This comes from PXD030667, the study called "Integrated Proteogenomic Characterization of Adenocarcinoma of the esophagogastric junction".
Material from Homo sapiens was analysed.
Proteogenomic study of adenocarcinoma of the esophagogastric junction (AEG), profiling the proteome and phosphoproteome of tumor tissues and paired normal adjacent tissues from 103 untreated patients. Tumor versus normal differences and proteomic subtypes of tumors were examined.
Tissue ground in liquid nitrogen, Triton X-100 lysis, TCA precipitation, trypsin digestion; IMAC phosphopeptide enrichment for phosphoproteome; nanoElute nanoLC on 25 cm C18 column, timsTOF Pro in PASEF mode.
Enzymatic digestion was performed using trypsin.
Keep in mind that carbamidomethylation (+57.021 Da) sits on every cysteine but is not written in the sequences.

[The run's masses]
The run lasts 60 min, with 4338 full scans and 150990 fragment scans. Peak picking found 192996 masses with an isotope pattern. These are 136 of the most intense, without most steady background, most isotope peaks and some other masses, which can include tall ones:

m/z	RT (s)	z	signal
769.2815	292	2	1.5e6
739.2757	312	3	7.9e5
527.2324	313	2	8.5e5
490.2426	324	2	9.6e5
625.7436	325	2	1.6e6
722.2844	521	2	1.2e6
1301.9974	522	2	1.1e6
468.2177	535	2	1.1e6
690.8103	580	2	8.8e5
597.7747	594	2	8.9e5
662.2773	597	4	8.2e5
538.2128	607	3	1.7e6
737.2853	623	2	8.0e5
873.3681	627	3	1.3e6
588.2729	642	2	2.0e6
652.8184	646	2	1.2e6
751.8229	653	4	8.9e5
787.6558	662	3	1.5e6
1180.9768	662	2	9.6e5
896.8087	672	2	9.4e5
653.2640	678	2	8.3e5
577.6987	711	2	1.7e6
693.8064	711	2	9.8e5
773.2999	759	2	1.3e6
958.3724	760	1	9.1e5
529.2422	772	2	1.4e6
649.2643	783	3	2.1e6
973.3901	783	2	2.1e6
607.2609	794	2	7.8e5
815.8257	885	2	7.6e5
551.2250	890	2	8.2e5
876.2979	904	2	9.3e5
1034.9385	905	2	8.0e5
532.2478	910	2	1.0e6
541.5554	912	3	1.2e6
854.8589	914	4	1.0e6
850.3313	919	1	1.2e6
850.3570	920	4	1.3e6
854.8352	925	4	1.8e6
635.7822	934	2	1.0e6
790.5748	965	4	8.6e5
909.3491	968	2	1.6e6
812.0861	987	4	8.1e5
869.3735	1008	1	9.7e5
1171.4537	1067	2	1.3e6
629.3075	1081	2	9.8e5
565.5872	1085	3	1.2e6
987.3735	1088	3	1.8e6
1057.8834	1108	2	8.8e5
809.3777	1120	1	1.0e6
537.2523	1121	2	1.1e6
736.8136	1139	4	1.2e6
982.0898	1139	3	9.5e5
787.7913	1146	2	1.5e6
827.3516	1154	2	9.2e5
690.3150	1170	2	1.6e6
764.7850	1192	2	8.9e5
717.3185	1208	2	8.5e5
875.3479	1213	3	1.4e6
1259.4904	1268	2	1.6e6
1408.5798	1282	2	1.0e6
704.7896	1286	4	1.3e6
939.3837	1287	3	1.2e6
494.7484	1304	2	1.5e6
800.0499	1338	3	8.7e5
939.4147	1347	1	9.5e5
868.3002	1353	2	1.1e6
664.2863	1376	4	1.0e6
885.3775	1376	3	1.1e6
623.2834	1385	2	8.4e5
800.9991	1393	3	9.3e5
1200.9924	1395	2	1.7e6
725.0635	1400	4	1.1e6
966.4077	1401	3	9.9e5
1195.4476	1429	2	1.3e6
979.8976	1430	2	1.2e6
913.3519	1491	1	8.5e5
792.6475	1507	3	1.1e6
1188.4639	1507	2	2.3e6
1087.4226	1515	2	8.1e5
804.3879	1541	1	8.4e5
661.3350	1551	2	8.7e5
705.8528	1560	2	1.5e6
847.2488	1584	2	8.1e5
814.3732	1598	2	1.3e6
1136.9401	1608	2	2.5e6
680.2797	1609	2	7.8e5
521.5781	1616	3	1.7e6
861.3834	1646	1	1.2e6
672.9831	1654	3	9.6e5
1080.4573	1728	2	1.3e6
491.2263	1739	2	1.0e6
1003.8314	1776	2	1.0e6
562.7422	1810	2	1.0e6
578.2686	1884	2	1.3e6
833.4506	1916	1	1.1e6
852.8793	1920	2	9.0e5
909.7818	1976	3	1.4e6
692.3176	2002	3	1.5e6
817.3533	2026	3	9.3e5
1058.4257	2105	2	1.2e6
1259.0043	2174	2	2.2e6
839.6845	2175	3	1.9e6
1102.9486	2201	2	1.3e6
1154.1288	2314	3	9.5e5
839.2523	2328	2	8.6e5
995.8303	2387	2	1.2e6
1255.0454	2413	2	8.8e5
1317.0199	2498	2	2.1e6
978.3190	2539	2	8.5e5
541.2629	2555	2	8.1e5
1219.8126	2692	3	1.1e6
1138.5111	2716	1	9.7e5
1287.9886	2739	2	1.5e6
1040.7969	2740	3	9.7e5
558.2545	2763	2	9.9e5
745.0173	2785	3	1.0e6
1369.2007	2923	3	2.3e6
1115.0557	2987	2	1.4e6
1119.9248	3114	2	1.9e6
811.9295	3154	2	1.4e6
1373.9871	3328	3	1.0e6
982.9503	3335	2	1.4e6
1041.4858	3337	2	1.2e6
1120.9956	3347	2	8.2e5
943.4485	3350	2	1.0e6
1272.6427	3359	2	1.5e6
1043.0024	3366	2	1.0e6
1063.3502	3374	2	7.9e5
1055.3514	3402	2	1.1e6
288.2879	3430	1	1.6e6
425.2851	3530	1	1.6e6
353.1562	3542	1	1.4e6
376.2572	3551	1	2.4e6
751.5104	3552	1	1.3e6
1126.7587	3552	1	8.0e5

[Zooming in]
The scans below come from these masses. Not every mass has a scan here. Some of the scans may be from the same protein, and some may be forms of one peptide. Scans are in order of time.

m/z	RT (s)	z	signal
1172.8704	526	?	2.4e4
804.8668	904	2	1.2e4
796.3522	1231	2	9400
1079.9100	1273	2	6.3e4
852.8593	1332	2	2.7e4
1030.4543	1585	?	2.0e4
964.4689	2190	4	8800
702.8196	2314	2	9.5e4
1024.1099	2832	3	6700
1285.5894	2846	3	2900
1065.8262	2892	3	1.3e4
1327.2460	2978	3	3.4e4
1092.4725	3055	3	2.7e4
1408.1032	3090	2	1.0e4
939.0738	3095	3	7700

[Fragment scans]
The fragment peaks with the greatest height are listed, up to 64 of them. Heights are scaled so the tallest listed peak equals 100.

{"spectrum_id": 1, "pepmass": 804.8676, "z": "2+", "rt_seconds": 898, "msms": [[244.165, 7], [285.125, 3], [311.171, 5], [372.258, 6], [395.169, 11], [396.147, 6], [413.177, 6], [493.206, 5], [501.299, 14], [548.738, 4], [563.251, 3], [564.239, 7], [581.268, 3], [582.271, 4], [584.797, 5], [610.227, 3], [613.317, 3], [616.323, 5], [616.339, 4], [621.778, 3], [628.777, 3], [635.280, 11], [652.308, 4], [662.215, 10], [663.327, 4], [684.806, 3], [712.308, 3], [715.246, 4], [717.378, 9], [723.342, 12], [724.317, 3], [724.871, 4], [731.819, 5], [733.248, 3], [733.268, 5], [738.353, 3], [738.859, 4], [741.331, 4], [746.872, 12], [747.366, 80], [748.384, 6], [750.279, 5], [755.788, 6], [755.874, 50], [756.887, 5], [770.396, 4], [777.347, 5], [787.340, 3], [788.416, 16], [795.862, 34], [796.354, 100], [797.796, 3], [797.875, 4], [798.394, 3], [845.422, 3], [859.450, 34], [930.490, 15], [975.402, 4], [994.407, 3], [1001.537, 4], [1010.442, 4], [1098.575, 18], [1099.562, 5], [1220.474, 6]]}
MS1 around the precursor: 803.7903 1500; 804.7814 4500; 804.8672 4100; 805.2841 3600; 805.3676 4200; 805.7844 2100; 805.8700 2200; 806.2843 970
Likeliest peptide: QGTGS(+79.97)PAAAATDEKPK, probability 0.65 / QGT(+79.97)GSPAAAATDEKPK, probability 0.35
Protein: Zinc finger protein ZFPM1 (ZFPM1, Q8IX07)
Matched peaks, taking the likeliest candidate: 244.165: y2 | 311.171: int PAAA | 372.258: y3 | 413.177: b5-H3PO4 | 501.299: y4 | 581.268: b7-H3PO4 | 616.323: y5 | 652.308: b8-H3PO4 | 662.215: b7-NH3 | 663.327: y14-H3PO4^2+ | 717.378: y6 | 723.342: b9-H3PO4 | 731.819: b15^2+ | 733.248: b8-NH3 | 750.279: b8 | 755.874: precursor-H3PO4^2+ | 770.396: y7-H2O | 788.416: y7 | 795.862: precursor-H2O^2+ | 796.354: precursor-NH3^2+ | 859.450: y8 | 930.490: y9 | 975.402: b11-H2O | 1001.537: y10 | 1010.442: b12-H3PO4 | 1098.575: y11

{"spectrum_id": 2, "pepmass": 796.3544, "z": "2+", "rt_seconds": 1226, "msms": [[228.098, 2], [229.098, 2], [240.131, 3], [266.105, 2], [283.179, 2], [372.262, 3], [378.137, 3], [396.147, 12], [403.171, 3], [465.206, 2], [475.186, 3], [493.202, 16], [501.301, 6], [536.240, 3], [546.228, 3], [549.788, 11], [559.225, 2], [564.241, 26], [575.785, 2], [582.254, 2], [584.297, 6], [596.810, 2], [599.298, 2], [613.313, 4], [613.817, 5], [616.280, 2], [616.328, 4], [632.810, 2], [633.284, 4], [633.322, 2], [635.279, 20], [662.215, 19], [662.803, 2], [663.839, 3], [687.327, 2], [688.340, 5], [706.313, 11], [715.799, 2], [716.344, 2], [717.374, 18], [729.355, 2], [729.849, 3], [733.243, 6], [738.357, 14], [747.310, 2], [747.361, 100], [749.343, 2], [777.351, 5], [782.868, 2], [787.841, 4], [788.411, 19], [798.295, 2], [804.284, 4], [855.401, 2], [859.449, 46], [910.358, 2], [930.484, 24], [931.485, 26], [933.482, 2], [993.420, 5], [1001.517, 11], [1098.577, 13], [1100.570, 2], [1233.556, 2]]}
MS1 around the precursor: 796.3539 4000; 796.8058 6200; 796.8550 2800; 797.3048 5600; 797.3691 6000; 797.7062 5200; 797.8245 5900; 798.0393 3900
Likeliest peptide: (-17.03)-QGTGS(+79.97)PAAAATDEKPK, probability 0.99
Protein: Zinc finger protein ZFPM1 (ZFPM1, Q8IX07)
Matched peaks: 372.262: y3 | 396.147: b5-H3PO4 | 493.202: b6-H3PO4 | 501.301: y4 | 549.788: y11^2+ | 564.241: b7-H3PO4 | 584.297: y12-H3PO4^2+ | 599.298: y5-NH3 | 616.328: y5 | 633.284: y12^2+ | 635.279: b8-H3PO4 | 662.215: b7 | 706.313: b9-H3PO4 | 717.374: y6 | 733.243: b8 | 747.361: precursor-H3PO4^2+ | 777.351: b10-H3PO4 | 787.841: precursor-NH3^2+ | 788.411: y7 | 804.284: b9 | 859.449: y8 | 930.484: y9 | 931.485: y9 iso1 | 993.420: b12-H3PO4 | 1001.517: y10 | 1098.577: y11

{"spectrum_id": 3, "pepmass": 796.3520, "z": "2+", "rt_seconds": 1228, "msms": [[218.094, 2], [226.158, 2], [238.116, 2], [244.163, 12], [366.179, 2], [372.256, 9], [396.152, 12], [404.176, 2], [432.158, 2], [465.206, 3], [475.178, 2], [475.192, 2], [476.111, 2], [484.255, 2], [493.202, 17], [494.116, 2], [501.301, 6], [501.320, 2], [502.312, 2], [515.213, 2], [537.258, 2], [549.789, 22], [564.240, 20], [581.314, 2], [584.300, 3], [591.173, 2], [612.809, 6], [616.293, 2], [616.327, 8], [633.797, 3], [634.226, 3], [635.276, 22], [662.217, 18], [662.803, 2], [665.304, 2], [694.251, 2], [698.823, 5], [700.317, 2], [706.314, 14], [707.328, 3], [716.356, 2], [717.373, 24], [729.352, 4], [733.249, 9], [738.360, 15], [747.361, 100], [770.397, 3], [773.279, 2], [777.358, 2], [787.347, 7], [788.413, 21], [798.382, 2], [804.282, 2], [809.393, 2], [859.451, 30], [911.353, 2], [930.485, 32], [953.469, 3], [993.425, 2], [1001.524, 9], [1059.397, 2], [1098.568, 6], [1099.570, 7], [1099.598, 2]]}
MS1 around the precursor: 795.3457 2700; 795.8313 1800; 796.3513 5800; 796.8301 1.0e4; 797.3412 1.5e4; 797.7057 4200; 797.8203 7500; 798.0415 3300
The same precursor as scan 2 and at about the same time. Shared peaks include that scan's y5, y6, y7, y8, y9, y10, y11 and y11^2+.
Likeliest peptide: (-17.03)-QGTGS(+79.97)PAAAATDEKPK, probability 0.99
Protein: Zinc finger protein ZFPM1 (ZFPM1, Q8IX07)
Matched peaks: 244.163: y2 | 372.256: y3 | 396.152: b5-H3PO4 | 476.111: b5-H2O | 493.202: b6-H3PO4 | 494.116: b5 | 501.301: y4 | 549.789: y11^2+ | 564.240: b7-H3PO4 | 584.300: y12-H3PO4^2+ | 591.173: b6 | 612.809: y13-H3PO4^2+ | 616.327: y5 | 635.276: b8-H3PO4 | 662.217: b7 | 706.314: b9-H3PO4 | 717.373: y6 | 733.249: b8 | 747.361: precursor-H3PO4^2+ | 770.397: y7-H2O | 777.358: b10-H3PO4 | 787.347: precursor-H2O^2+ | 788.413: y7 | 804.282: b9 | 859.451: y8 | 930.485: y9 | 993.425: b12-H3PO4 | 1001.524: y10 | 1098.568: y11 | 1099.570: y11 iso1

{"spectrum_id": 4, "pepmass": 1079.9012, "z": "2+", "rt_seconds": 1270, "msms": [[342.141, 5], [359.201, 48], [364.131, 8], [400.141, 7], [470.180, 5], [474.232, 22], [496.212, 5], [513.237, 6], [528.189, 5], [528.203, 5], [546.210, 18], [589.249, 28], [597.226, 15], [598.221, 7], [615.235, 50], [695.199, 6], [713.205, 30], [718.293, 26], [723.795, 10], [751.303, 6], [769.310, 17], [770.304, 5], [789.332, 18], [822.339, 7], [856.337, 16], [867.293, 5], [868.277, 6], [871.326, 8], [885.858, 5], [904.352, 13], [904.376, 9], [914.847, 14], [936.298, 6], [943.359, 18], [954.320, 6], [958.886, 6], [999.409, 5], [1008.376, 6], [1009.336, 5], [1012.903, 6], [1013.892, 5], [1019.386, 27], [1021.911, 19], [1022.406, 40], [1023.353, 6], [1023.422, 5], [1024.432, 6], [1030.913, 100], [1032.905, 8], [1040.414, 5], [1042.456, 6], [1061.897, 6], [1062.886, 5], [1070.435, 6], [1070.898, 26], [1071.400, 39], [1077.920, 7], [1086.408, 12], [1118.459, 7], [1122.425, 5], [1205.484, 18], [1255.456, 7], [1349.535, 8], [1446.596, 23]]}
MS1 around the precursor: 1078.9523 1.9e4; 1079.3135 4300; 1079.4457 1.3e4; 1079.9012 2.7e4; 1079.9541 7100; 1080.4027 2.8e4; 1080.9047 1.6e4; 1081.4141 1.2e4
Likeliest peptide: GSEGSQS(+79.97)PGSSVDDAEDDPSR, probability 0.99
Protein: Zinc finger protein ZFPM1 (ZFPM1, Q8IX07)
Matched peaks: 359.201: y3 | 400.141: b5-H2O | 474.232: y4 | 528.203: b6-H2O | 546.210: b6 | 589.249: y5 | 615.235: b7-H3PO4 | 695.199: b7-H2O | 713.205: b7 | 718.293: y6 | 723.795: y14^2+ | 769.310: b9-H3PO4 | 789.332: y7 | 822.339: y16-H3PO4^2+ | 856.337: b10-H3PO4 | 867.293: b9 | 871.326: y16^2+ | 904.376: y8 | 914.847: y17^2+ | 936.298: b10-H2O | 943.359: y18^2+ | 954.320: b10 | 958.886: y19-H3PO4^2+ | 1019.386: y9 | 1023.353: b11-H2O | 1030.913: precursor-H3PO4^2+ | 1042.456: b12-H3PO4 | 1070.898: precursor-H2O^2+ | 1071.400: precursor-NH3^2+ | 1118.459: y10 | 1122.425: b12-H2O | 1205.484: y11 | 1255.456: b13 | 1349.535: y13 | 1446.596: y14

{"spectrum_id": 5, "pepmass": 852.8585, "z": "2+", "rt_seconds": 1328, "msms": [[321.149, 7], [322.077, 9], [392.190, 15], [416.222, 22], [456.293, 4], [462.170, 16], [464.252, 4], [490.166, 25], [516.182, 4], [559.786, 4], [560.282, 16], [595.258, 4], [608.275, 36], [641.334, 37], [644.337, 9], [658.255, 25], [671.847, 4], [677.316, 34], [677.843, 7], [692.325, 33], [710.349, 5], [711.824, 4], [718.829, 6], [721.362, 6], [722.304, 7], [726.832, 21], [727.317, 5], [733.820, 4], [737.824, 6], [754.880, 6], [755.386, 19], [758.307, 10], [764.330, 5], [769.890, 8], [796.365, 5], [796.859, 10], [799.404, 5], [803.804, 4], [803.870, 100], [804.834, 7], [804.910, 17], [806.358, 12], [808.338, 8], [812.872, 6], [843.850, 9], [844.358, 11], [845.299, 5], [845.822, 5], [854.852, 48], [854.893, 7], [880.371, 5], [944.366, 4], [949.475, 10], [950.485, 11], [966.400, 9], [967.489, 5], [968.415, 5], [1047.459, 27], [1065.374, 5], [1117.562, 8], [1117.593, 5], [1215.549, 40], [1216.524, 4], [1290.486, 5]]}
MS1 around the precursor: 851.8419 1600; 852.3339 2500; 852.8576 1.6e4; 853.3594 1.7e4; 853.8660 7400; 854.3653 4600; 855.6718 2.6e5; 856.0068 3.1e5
Likeliest peptide: GPS(+79.97)PAPAPAAS(+79.97)PQPGSR, probability 0.90
Protein: Zinc finger protein ZFPM1 (ZFPM1, Q8IX07)
Matched peaks: 321.149: b4-H3PO4 | 322.077: b3 | 392.190: b5-H3PO4 | 416.222: y4 | 462.170: a5 | 490.166: b5 | 560.282: b7-H3PO4 | 608.275: y12^2+ | 641.334: y6 | 658.255: b7 | 692.325: y14^2+ | 710.349: y7-H3PO4 | 726.832: y15-H3PO4^2+ | 799.404: b10-H3PO4 | 803.870: precursor-H3PO4^2+ | 808.338: y7 | 843.850: precursor-H2O^2+ | 844.358: precursor-H2O^2+ iso1 | 949.475: y10-H3PO4 | 950.485: y10-H3PO4 iso1 | 966.400: b11-H3PO4 | 1047.459: y10 | 1117.562: y12-H3PO4 | 1215.549: y12

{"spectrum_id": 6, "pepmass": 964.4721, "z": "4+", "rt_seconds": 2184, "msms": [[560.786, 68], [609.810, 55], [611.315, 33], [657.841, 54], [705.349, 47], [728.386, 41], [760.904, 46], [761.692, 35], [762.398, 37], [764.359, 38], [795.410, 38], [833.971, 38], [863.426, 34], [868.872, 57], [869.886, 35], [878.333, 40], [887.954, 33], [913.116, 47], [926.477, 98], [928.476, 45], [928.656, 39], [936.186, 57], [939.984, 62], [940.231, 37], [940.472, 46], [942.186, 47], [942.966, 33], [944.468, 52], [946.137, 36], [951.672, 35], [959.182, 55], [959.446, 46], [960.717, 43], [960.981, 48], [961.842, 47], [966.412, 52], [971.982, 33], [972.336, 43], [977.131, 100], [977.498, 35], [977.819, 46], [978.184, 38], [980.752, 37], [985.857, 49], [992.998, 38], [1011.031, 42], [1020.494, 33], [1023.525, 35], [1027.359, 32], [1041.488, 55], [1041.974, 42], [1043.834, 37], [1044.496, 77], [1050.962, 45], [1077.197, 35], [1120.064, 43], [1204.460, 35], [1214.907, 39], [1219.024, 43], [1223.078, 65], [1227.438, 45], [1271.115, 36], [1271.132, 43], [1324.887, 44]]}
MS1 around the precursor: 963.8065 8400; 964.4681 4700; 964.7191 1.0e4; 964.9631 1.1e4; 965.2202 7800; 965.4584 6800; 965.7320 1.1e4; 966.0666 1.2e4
Likeliest peptide: LYELHAAGAPPPPPPGHAPAPES(+79.97)PRPGSGSGSGPGLAPAR, probability 0.25 / LYELHAAGAPPPPPPGHAPAPESPRPGSGSGS(+79.97)GPGLAPAR, probability 0.15 / something else, probability 0.60
Protein: Zinc finger protein ZFPM1 (ZFPM1, Q8IX07), if the peptide is right
Matched peaks, taking the likeliest candidate: 560.786: b11^2+ | 657.841: b13^2+ | 760.904: y17^2+ | 795.410: y18-H3PO4^2+ | 863.426: b25^3+ | 926.477: b9 | 939.984: precursor-H3PO4^4+ | 940.231: precursor-H3PO4^4+ iso1 | 977.131: y31^3+ | 1011.031: b21-H2O^2+ | 1023.525: b10 | 1041.488: y22^2+ | 1271.115: y27^2+

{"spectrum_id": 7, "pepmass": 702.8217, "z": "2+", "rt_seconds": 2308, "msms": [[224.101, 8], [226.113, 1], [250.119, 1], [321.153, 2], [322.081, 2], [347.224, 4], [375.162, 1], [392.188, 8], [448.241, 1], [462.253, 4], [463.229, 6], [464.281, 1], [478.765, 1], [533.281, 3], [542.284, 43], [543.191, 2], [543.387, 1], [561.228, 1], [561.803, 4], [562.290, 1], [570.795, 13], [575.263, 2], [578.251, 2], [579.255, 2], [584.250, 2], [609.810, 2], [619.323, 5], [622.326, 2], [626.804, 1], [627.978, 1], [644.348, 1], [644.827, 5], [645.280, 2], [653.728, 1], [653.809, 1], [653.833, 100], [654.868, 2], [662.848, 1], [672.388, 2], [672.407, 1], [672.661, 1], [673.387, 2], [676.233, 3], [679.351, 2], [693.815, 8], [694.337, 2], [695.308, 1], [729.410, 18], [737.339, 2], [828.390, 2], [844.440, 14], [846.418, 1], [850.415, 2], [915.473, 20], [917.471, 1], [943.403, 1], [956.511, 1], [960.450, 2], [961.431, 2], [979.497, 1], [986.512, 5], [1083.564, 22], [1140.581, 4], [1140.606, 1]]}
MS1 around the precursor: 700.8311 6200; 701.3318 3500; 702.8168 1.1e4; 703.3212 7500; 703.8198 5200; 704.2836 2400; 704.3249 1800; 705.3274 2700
Likeliest peptide: S(+79.97)PGPAADGPIDLSK, probability 0.99
Protein: Zinc finger protein ZFPM1 (ZFPM1, Q8IX07)
Matched peaks: 224.101: b3-H3PO4 | 321.153: b4-H3PO4 | 322.081: b3 | 347.224: y3 | 392.188: b5-H3PO4 | 462.253: y4 | 463.229: b6-H3PO4 | 533.281: y11-H2O^2+ | 542.284: y11^2+ | 543.191: b6-H2O | 562.290: y12-NH3^2+ | 570.795: y12^2+ | 578.251: b7-H3PO4 | 619.323: y13^2+ | 653.833: precursor-H3PO4^2+ | 672.388: y6 | 676.233: b7 | 693.815: precursor-H2O^2+ | 729.410: y7 | 844.440: y8 | 915.473: y9 | 960.450: b11-H3PO4 | 986.512: y10 | 1083.564: y11 | 1140.581: y12

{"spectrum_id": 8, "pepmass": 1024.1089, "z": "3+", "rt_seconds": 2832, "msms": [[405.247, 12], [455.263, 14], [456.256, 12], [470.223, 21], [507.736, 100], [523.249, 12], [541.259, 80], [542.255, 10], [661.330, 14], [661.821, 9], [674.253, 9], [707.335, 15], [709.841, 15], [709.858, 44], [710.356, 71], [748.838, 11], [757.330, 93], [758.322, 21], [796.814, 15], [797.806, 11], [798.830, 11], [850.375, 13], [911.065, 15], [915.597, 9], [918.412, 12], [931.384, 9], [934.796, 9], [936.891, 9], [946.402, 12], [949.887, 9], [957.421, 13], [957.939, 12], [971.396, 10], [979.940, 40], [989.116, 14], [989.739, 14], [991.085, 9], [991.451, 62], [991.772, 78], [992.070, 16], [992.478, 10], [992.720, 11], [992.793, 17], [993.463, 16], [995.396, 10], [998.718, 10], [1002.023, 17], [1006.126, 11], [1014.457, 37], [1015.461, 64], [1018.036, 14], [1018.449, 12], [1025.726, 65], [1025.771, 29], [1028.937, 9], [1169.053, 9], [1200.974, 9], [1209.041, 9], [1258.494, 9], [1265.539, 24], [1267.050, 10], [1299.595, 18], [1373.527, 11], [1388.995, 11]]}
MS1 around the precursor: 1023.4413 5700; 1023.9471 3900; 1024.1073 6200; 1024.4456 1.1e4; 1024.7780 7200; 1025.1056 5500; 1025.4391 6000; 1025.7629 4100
Likeliest peptide: ATAPEAPS(+79.97)PPSADVNS(+79.97)PPPLPPPTS(+79.97)PGGPK, probability 0.55 / ATAPEAPSPPS(+79.97)ADVNS(+79.97)PPPLPPPTS(+79.97)PGGPK, probability 0.20 / ATAPEAPS(+79.97)PPSADVNS(+79.97)PPPLPPPT(+79.97)SPGGPK, probability 0.10 / something else, probability 0.15
Protein: Zinc finger protein ZFPM1 (ZFPM1, Q8IX07)
Matched peaks, taking the likeliest candidate: 405.247: int PPPL | 455.263: y5 | 470.223: b5 | 507.736: y10^2+ | 523.249: b6-H2O | 541.259: b6 | 661.330: y13^2+ | 707.335: b8-H3PO4 | 709.858: y14^2+ | 710.356: y14^2+ iso1 | 850.375: y16^2+ | 957.421: y18^2+ | 991.451: precursor-H3PO4^3+ | 1014.457: y10 | 1018.449: precursor-NH3^3+ | 1265.539: y24^2+

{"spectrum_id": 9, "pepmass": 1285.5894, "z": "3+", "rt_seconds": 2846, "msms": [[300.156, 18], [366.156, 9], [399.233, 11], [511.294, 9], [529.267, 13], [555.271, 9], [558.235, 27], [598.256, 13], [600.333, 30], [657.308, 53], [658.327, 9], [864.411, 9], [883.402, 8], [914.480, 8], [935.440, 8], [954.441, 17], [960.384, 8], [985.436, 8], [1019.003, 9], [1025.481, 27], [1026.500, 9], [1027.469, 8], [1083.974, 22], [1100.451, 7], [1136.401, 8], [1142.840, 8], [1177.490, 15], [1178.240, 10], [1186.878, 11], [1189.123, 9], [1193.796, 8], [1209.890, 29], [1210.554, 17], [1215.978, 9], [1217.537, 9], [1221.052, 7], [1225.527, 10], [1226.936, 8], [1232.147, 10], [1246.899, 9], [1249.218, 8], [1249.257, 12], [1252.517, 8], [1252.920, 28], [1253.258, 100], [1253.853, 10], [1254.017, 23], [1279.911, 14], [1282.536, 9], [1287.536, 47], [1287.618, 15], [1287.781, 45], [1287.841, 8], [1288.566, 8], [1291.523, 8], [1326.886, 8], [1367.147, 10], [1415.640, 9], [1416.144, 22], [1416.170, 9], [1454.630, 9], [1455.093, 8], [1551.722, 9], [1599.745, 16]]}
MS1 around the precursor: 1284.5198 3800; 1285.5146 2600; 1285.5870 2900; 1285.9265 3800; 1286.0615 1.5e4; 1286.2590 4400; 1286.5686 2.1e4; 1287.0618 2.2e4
Likeliest peptide: VEAVEEPEAAPILGPGEPGPQAPSRT(+79.97)PS(+79.97)PRS(+79.97)PAPAR, probability 0.50 / VEAVEEPEAAPILGPGEPGPQAPS(+79.97)RTPS(+79.97)PRS(+79.97)PAPAR, probability 0.25 / something else, probability 0.25
Protein: Zinc finger protein ZFPM1 (ZFPM1, Q8IX07), if the peptide is right
Matched peaks, taking the likeliest candidate: 300.156: b3 | 511.294: y5 | 598.256: y10^2+ | 657.308: b6 | 883.402: b8 | 954.441: b9 | 1025.481: b10 | 1083.974: y19^2+ | 1177.490: y10-H2O | 1225.527: y22^2+ | 1252.920: precursor-H3PO4^3+ | 1253.258: precursor-H3PO4^3+ iso1 | 1254.017: y23^2+ | 1279.911: precursor-NH3^3+ | 1415.640: y26^2+ | 1416.144: y26^2+ iso1 | 1599.745: y30^2+

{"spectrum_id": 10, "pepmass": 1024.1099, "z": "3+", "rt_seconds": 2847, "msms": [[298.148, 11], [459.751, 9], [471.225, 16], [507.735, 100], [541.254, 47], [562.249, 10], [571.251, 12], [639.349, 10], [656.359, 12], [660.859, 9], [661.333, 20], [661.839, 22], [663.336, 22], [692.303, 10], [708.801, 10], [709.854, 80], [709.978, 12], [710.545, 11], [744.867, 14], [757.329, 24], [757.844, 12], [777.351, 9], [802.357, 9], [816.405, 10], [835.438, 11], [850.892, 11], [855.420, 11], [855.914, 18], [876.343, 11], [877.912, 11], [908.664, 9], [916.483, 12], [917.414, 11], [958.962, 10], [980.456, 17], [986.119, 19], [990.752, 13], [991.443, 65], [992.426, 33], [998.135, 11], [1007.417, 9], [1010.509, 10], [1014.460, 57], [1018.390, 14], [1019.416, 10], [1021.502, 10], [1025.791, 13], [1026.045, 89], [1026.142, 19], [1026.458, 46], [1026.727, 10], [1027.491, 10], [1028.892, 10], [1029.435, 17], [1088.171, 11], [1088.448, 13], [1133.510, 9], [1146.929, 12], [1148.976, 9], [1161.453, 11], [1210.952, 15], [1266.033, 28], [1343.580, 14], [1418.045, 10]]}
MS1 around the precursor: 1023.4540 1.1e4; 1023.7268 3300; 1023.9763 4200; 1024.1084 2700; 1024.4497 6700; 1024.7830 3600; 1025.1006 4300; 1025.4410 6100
Likeliest peptide: ATAPEAPS(+79.97)PPSADVNS(+79.97)PPPLPPPTS(+79.97)PGGPK, probability 0.35 / ATAPEAPS(+79.97)PPS(+79.97)ADVNSPPPLPPPTS(+79.97)PGGPK, probability 0.10 / something else, probability 0.55
Protein: Zinc finger protein ZFPM1 (ZFPM1, Q8IX07), if the peptide is right
Matched peaks, taking the likeliest candidate: 507.735: y10^2+ | 541.254: b6 | 660.859: y14-H3PO4^2+ | 661.333: y13^2+ | 661.839: y13^2+ iso1 | 709.854: y14^2+ | 802.357: y8-H2O | 916.483: y10-H3PO4 | 917.414: y9 | 991.443: precursor-H3PO4^3+ | 1014.460: y10 | 1133.510: y22^2+

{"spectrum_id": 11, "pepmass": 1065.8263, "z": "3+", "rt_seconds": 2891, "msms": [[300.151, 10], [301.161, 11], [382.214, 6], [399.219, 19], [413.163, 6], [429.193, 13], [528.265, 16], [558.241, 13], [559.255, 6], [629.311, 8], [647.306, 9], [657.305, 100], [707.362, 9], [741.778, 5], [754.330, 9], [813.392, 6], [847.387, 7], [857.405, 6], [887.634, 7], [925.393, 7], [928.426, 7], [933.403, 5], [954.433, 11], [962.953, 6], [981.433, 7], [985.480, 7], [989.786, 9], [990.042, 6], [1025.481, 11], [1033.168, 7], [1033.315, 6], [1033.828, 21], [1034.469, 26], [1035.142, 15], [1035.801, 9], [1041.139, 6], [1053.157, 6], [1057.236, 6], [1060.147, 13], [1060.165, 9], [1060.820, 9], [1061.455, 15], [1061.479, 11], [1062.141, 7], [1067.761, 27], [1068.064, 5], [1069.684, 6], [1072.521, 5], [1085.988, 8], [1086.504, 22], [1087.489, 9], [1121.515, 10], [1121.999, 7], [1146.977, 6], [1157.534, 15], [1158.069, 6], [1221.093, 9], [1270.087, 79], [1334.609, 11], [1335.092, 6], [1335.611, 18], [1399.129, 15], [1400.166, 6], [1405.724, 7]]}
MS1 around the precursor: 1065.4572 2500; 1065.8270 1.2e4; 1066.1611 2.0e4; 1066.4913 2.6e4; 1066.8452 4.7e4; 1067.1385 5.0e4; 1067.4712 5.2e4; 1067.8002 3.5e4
Likeliest peptide: VEAVEEPEAAPILGPGEPGPQAPSRT(+79.97)PS(+79.97)PR, probability 0.50 / VEAVEEPEAAPILGPGEPGPQAPS(+79.97)RTPS(+79.97)PR, probability 0.30 / VEAVEEPEAAPILGPGEPGPQAPS(+79.97)RT(+79.97)PSPR, probability 0.10
Protein: Zinc finger protein ZFPM1 (ZFPM1, Q8IX07)
Matched peaks, taking the likeliest candidate: 300.151: b3 | 399.219: b4 | 528.265: b5 | 629.311: a6 | 657.305: b6 | 754.330: y13^2+ | 954.433: b9 | 989.786: y28^3+ | 1025.481: b10 | 1033.168: precursor-H3PO4^3+ | 1060.147: precursor-NH3^3+ | 1072.521: y21-H3PO4^2+ | 1085.988: y20^2+ | 1121.515: y21^2+ | 1221.093: y24-H3PO4^2+ | 1270.087: y24^2+ | 1334.609: y25^2+ | 1399.129: y26^2+ | 1405.724: b14

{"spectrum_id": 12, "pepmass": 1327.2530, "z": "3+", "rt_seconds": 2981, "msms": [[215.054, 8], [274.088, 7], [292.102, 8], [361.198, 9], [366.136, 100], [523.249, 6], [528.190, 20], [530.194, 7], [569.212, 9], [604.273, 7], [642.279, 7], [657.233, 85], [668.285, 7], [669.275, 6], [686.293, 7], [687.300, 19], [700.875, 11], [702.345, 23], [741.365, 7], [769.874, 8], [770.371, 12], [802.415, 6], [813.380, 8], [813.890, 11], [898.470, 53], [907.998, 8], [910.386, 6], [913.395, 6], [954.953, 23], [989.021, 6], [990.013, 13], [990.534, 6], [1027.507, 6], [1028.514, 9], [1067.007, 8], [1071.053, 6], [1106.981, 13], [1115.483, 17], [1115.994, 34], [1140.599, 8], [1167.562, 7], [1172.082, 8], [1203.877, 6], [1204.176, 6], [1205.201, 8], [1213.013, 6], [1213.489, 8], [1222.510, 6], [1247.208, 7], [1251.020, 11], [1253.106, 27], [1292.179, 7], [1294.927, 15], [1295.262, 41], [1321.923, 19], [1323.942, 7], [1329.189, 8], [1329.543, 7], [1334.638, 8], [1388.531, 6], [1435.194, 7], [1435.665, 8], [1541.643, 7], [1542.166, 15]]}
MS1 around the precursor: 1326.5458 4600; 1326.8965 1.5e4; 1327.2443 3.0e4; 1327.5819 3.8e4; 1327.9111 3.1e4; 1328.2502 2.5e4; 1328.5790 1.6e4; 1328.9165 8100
Likeliest peptide: ELEGQEPEPRPTEEEPGS(+79.97)PWSGPDELEPVVQDGQR, probability 0.85 / something else, probability 0.15
Protein: Zinc finger protein ZFPM1 (ZFPM1, Q8IX07)
Matched peaks: 668.285: b6-H2O | 669.275: b6-NH3 | 686.293: b6 | 702.345: y6 | 741.365: y13^2+ | 769.874: y14^2+ | 770.371: y14^2+ iso1 | 813.380: y15^2+ | 898.470: y8 | 954.953: y17^2+ | 1027.507: y9 | 1106.981: y20-NH3^2+ | 1115.483: y20^2+ | 1115.994: y20^2+ iso1 | 1140.599: y10 | 1213.013: b21-NH3^2+ | 1541.643: b27^2+

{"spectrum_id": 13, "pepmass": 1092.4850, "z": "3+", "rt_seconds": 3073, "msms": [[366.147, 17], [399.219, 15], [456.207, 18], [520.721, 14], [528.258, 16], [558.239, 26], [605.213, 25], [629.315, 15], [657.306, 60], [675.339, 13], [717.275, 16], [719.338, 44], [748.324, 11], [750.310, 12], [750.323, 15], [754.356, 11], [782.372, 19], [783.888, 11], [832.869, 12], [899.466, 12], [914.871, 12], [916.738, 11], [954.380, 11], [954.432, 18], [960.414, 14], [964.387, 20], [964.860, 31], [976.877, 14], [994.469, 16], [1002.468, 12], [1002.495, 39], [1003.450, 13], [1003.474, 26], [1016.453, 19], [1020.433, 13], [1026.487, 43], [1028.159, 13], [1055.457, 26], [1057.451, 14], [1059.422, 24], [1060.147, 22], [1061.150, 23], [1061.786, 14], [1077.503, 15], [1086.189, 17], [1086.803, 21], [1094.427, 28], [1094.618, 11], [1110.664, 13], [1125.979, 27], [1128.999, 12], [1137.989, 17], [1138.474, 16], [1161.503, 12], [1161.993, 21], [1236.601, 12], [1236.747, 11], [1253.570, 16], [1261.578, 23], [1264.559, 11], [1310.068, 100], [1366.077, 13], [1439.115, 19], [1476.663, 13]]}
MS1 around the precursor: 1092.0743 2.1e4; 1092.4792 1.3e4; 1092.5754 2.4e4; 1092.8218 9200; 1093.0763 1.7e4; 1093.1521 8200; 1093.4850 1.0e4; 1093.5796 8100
Likeliest peptide: VEAVEEPEAAPILGPGEPGPQAPS(+79.97)RT(+79.97)PS(+79.97)PR, probability 0.75 / something else, probability 0.25
Protein: Zinc finger protein ZFPM1 (ZFPM1, Q8IX07), if the peptide is right
Matched peaks: 399.219: b4 | 528.258: b5 | 629.315: a6 | 657.306: b6 | 717.275: y11^2+ | 754.356: b7 | 954.432: b9 | 964.387: y17^2+ | 1086.803: precursor-NH3^3+ | 1125.979: y20^2+ | 1161.503: y21^2+ | 1310.068: y24^2+ | 1366.077: y25-NH3^2+ | 1439.115: y26^2+

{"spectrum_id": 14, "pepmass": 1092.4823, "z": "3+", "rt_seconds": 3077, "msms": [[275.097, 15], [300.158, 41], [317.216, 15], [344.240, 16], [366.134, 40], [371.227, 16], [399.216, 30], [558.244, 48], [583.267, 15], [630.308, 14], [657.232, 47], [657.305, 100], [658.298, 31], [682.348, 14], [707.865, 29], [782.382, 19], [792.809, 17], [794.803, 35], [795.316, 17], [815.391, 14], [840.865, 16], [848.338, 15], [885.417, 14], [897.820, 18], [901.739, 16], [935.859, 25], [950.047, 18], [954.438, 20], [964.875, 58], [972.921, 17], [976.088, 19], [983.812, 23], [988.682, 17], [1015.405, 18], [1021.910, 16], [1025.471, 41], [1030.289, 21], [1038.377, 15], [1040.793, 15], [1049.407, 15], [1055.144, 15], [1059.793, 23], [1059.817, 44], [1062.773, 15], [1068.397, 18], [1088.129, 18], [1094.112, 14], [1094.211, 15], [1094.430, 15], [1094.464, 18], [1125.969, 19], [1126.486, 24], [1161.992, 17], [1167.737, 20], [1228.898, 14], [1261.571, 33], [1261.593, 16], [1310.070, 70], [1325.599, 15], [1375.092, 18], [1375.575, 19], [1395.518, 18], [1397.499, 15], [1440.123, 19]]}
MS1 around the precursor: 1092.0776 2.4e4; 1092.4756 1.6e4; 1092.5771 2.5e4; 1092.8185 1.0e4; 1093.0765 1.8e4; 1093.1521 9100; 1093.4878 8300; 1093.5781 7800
Likeliest peptide: VEAVEEPEAAPILGPGEPGPQAPS(+79.97)RT(+79.97)PS(+79.97)PR, probability 0.60 / something else, probability 0.40
Protein: Zinc finger protein ZFPM1 (ZFPM1, Q8IX07), if the peptide is right
Matched peaks: 300.158: b3 | 371.227: a4 | 399.216: b4 | 657.305: b6 | 935.859: y16^2+ | 954.438: b9 | 1025.471: b10 | 1059.817: precursor-H3PO4^3+ | 1125.969: y20^2+ | 1310.070: y24^2+ | 1325.599: y25-H3PO4^2+

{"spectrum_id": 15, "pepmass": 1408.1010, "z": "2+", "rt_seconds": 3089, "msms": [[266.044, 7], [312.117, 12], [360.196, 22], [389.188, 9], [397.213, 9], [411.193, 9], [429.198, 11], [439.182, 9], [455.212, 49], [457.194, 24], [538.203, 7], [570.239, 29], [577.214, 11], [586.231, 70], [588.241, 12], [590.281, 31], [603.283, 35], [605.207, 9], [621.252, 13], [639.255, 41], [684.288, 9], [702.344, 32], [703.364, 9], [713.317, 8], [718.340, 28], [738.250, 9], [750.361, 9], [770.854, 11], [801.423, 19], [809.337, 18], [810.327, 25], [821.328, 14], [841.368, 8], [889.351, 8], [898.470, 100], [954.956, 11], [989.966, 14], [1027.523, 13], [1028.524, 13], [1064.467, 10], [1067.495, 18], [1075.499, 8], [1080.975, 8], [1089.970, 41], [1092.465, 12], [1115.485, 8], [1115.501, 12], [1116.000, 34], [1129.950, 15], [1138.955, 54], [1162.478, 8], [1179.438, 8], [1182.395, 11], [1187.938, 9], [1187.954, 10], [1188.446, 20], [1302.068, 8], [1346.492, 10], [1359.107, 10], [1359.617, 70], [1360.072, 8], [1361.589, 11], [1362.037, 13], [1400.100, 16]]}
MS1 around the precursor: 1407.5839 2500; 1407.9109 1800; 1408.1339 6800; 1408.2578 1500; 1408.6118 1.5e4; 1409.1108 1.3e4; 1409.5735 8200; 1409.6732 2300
Compared with scan 12, this peptide measures about 1164.55 Da lighter. The peaks in common include that scan's y6, y8, y9, y17^2+ and y20^2+.
Likeliest peptide: PTEEEPGS(+79.97)PWSGPDELEPVVQDGQR, probability 0.85 / something else, probability 0.15
Protein: Zinc finger protein ZFPM1 (ZFPM1, Q8IX07)
Matched peaks: 360.196: y3 | 429.198: a4 | 439.182: b4-H2O | 455.212: int PDEL | 457.194: b4 | 586.231: b5 | 603.283: y5 | 605.207: int PGS(+79.97)PW | 702.344: y6 | 801.423: y7 | 809.337: b8-H3PO4 | 898.470: y8 | 954.956: y17^2+ | 1027.523: y9 | 1028.524: y9 iso1 | 1092.465: b10-H3PO4 | 1115.501: y20^2+ | 1359.107: precursor-H3PO4^2+

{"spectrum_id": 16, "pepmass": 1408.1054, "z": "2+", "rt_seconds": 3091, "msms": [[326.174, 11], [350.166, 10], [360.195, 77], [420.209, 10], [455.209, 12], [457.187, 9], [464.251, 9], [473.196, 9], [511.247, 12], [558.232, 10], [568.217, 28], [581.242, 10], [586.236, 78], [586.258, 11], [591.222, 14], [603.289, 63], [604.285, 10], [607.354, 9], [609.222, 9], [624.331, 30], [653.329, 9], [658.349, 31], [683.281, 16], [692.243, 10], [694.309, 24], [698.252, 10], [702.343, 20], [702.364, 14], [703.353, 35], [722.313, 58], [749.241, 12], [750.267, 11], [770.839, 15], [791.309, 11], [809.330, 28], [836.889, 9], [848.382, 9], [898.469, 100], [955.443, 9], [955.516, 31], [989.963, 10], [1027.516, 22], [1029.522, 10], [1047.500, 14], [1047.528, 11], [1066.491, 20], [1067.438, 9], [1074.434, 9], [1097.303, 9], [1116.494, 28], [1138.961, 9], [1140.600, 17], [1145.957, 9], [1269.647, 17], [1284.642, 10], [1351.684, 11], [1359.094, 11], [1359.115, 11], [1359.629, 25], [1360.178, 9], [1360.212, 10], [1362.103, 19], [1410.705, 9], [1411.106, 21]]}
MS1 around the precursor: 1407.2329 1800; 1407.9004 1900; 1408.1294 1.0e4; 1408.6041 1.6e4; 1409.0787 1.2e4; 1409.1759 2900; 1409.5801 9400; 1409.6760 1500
Same precursor as scan 15 and at about the same time. Shared peaks include that scan's b4, b5, y3, y5, y6, y8 and y9.
Likeliest peptide: PTEEEPGS(+79.97)PWSGPDELEPVVQDGQR, probability 0.60 / PTEEEPGSPWS(+79.97)GPDELEPVVQDGQR, probability 0.30
Protein: Zinc finger protein ZFPM1 (ZFPM1, Q8IX07)
Matched peaks, taking the likeliest candidate: 360.195: y3 | 455.209: int PDEL | 457.187: b4 | 568.217: b5-H2O | 586.236: b5 | 586.258: y5-NH3 | 603.289: y5 | 683.281: b6 | 692.243: int PGS(+79.97)PWS | 702.343: y6 | 722.313: b7-H2O | 809.330: b8-H3PO4 | 898.469: y8 | 1027.516: y9 | 1066.491: y20-H3PO4^2+ | 1140.600: y10 | 1269.647: y11 | 1359.115: precursor-H3PO4^2+ | 1359.629: precursor-H3PO4^2+ iso1

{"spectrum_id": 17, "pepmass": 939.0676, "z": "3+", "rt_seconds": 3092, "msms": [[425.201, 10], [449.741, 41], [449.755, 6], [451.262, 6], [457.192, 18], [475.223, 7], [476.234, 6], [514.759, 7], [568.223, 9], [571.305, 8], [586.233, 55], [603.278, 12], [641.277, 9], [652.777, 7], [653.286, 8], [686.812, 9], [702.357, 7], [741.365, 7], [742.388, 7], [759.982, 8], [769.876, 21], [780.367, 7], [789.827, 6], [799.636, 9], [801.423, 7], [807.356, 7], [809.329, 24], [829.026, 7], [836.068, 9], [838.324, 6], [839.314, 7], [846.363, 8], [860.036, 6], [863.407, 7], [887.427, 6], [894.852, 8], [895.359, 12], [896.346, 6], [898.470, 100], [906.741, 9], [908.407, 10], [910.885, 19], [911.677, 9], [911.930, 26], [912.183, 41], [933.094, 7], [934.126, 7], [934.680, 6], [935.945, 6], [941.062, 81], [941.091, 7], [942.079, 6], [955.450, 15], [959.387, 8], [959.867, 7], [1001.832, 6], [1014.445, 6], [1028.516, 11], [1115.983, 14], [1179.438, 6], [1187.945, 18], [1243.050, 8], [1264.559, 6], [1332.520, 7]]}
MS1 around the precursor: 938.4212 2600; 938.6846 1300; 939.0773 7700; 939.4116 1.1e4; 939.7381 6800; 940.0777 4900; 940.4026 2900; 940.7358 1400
The same neutral mass as scan 15, at another charge and at about the same time. Recurring here: scan 15's b4, b5, y5, y6, y7 and y8.
Likeliest peptide: PTEEEPGS(+79.97)PWSGPDELEPVVQDGQR, probability 0.85 / PTEEEPGSPWS(+79.97)GPDELEPVVQDGQR, probability 0.05
Protein: Zinc finger protein ZFPM1 (ZFPM1, Q8IX07)
Matched peaks, taking the likeliest candidate: 449.741: y8^2+ | 457.192: b4 | 475.223: y4 | 568.223: b5-H2O | 586.233: b5 | 603.278: y5 | 702.357: y6 | 741.365: y13^2+ | 769.876: y14^2+ | 801.423: y7 | 809.329: b8-H3PO4 | 898.470: y8

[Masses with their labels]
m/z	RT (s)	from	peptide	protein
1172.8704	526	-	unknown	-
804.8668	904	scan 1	QGTGS(+79.97)PAAAATDEKPK (site uncertain)	ZFPM1
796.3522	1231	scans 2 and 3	(-17.03)-QGTGS(+79.97)PAAAATDEKPK	ZFPM1
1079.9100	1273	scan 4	GSEGSQS(+79.97)PGSSVDDAEDDPSR	ZFPM1
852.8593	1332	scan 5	GPS(+79.97)PAPAPAAS(+79.97)PQPGSR	ZFPM1
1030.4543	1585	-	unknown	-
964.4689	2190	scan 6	LYELHAAGAPPPPPPGHAPAPES(+79.97)PRPGSGSGSGPGLAPAR (only a guess)	ZFPM1, if the peptide is right
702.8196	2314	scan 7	S(+79.97)PGPAADGPIDLSK	ZFPM1
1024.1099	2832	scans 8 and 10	ATAPEAPS(+79.97)PPSADVNS(+79.97)PPPLPPPTS(+79.97)PGGPK (site uncertain)	ZFPM1
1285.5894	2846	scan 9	VEAVEEPEAAPILGPGEPGPQAPSRT(+79.97)PS(+79.97)PRS(+79.97)PAPAR (uncertain)	ZFPM1, if the peptide is right
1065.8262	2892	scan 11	VEAVEEPEAAPILGPGEPGPQAPSRT(+79.97)PS(+79.97)PR (site uncertain)	ZFPM1
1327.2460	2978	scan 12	ELEGQEPEPRPTEEEPGS(+79.97)PWSGPDELEPVVQDGQR	ZFPM1
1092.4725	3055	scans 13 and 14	VEAVEEPEAAPILGPGEPGPQAPS(+79.97)RT(+79.97)PS(+79.97)PR (uncertain)	ZFPM1, if the peptide is right
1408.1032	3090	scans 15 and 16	PTEEEPGS(+79.97)PWSGPDELEPVVQDGQR	ZFPM1
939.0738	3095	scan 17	PTEEEPGS(+79.97)PWSGPDELEPVVQDGQR (site uncertain)	ZFPM1

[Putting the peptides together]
- Scans 1, 2, 3, 4, 5, 7, 8, 11, 12, 15, 16 and 17: 8 peptides of Zinc finger protein ZFPM1 (ZFPM1, Q8IX07). These scans cover residues 37-101, 268-283, 464-493, 662-682, 786-799 and 899-915 of its 1006 residues. Scans 6, 9, 10, 13 and 14 may belong here too.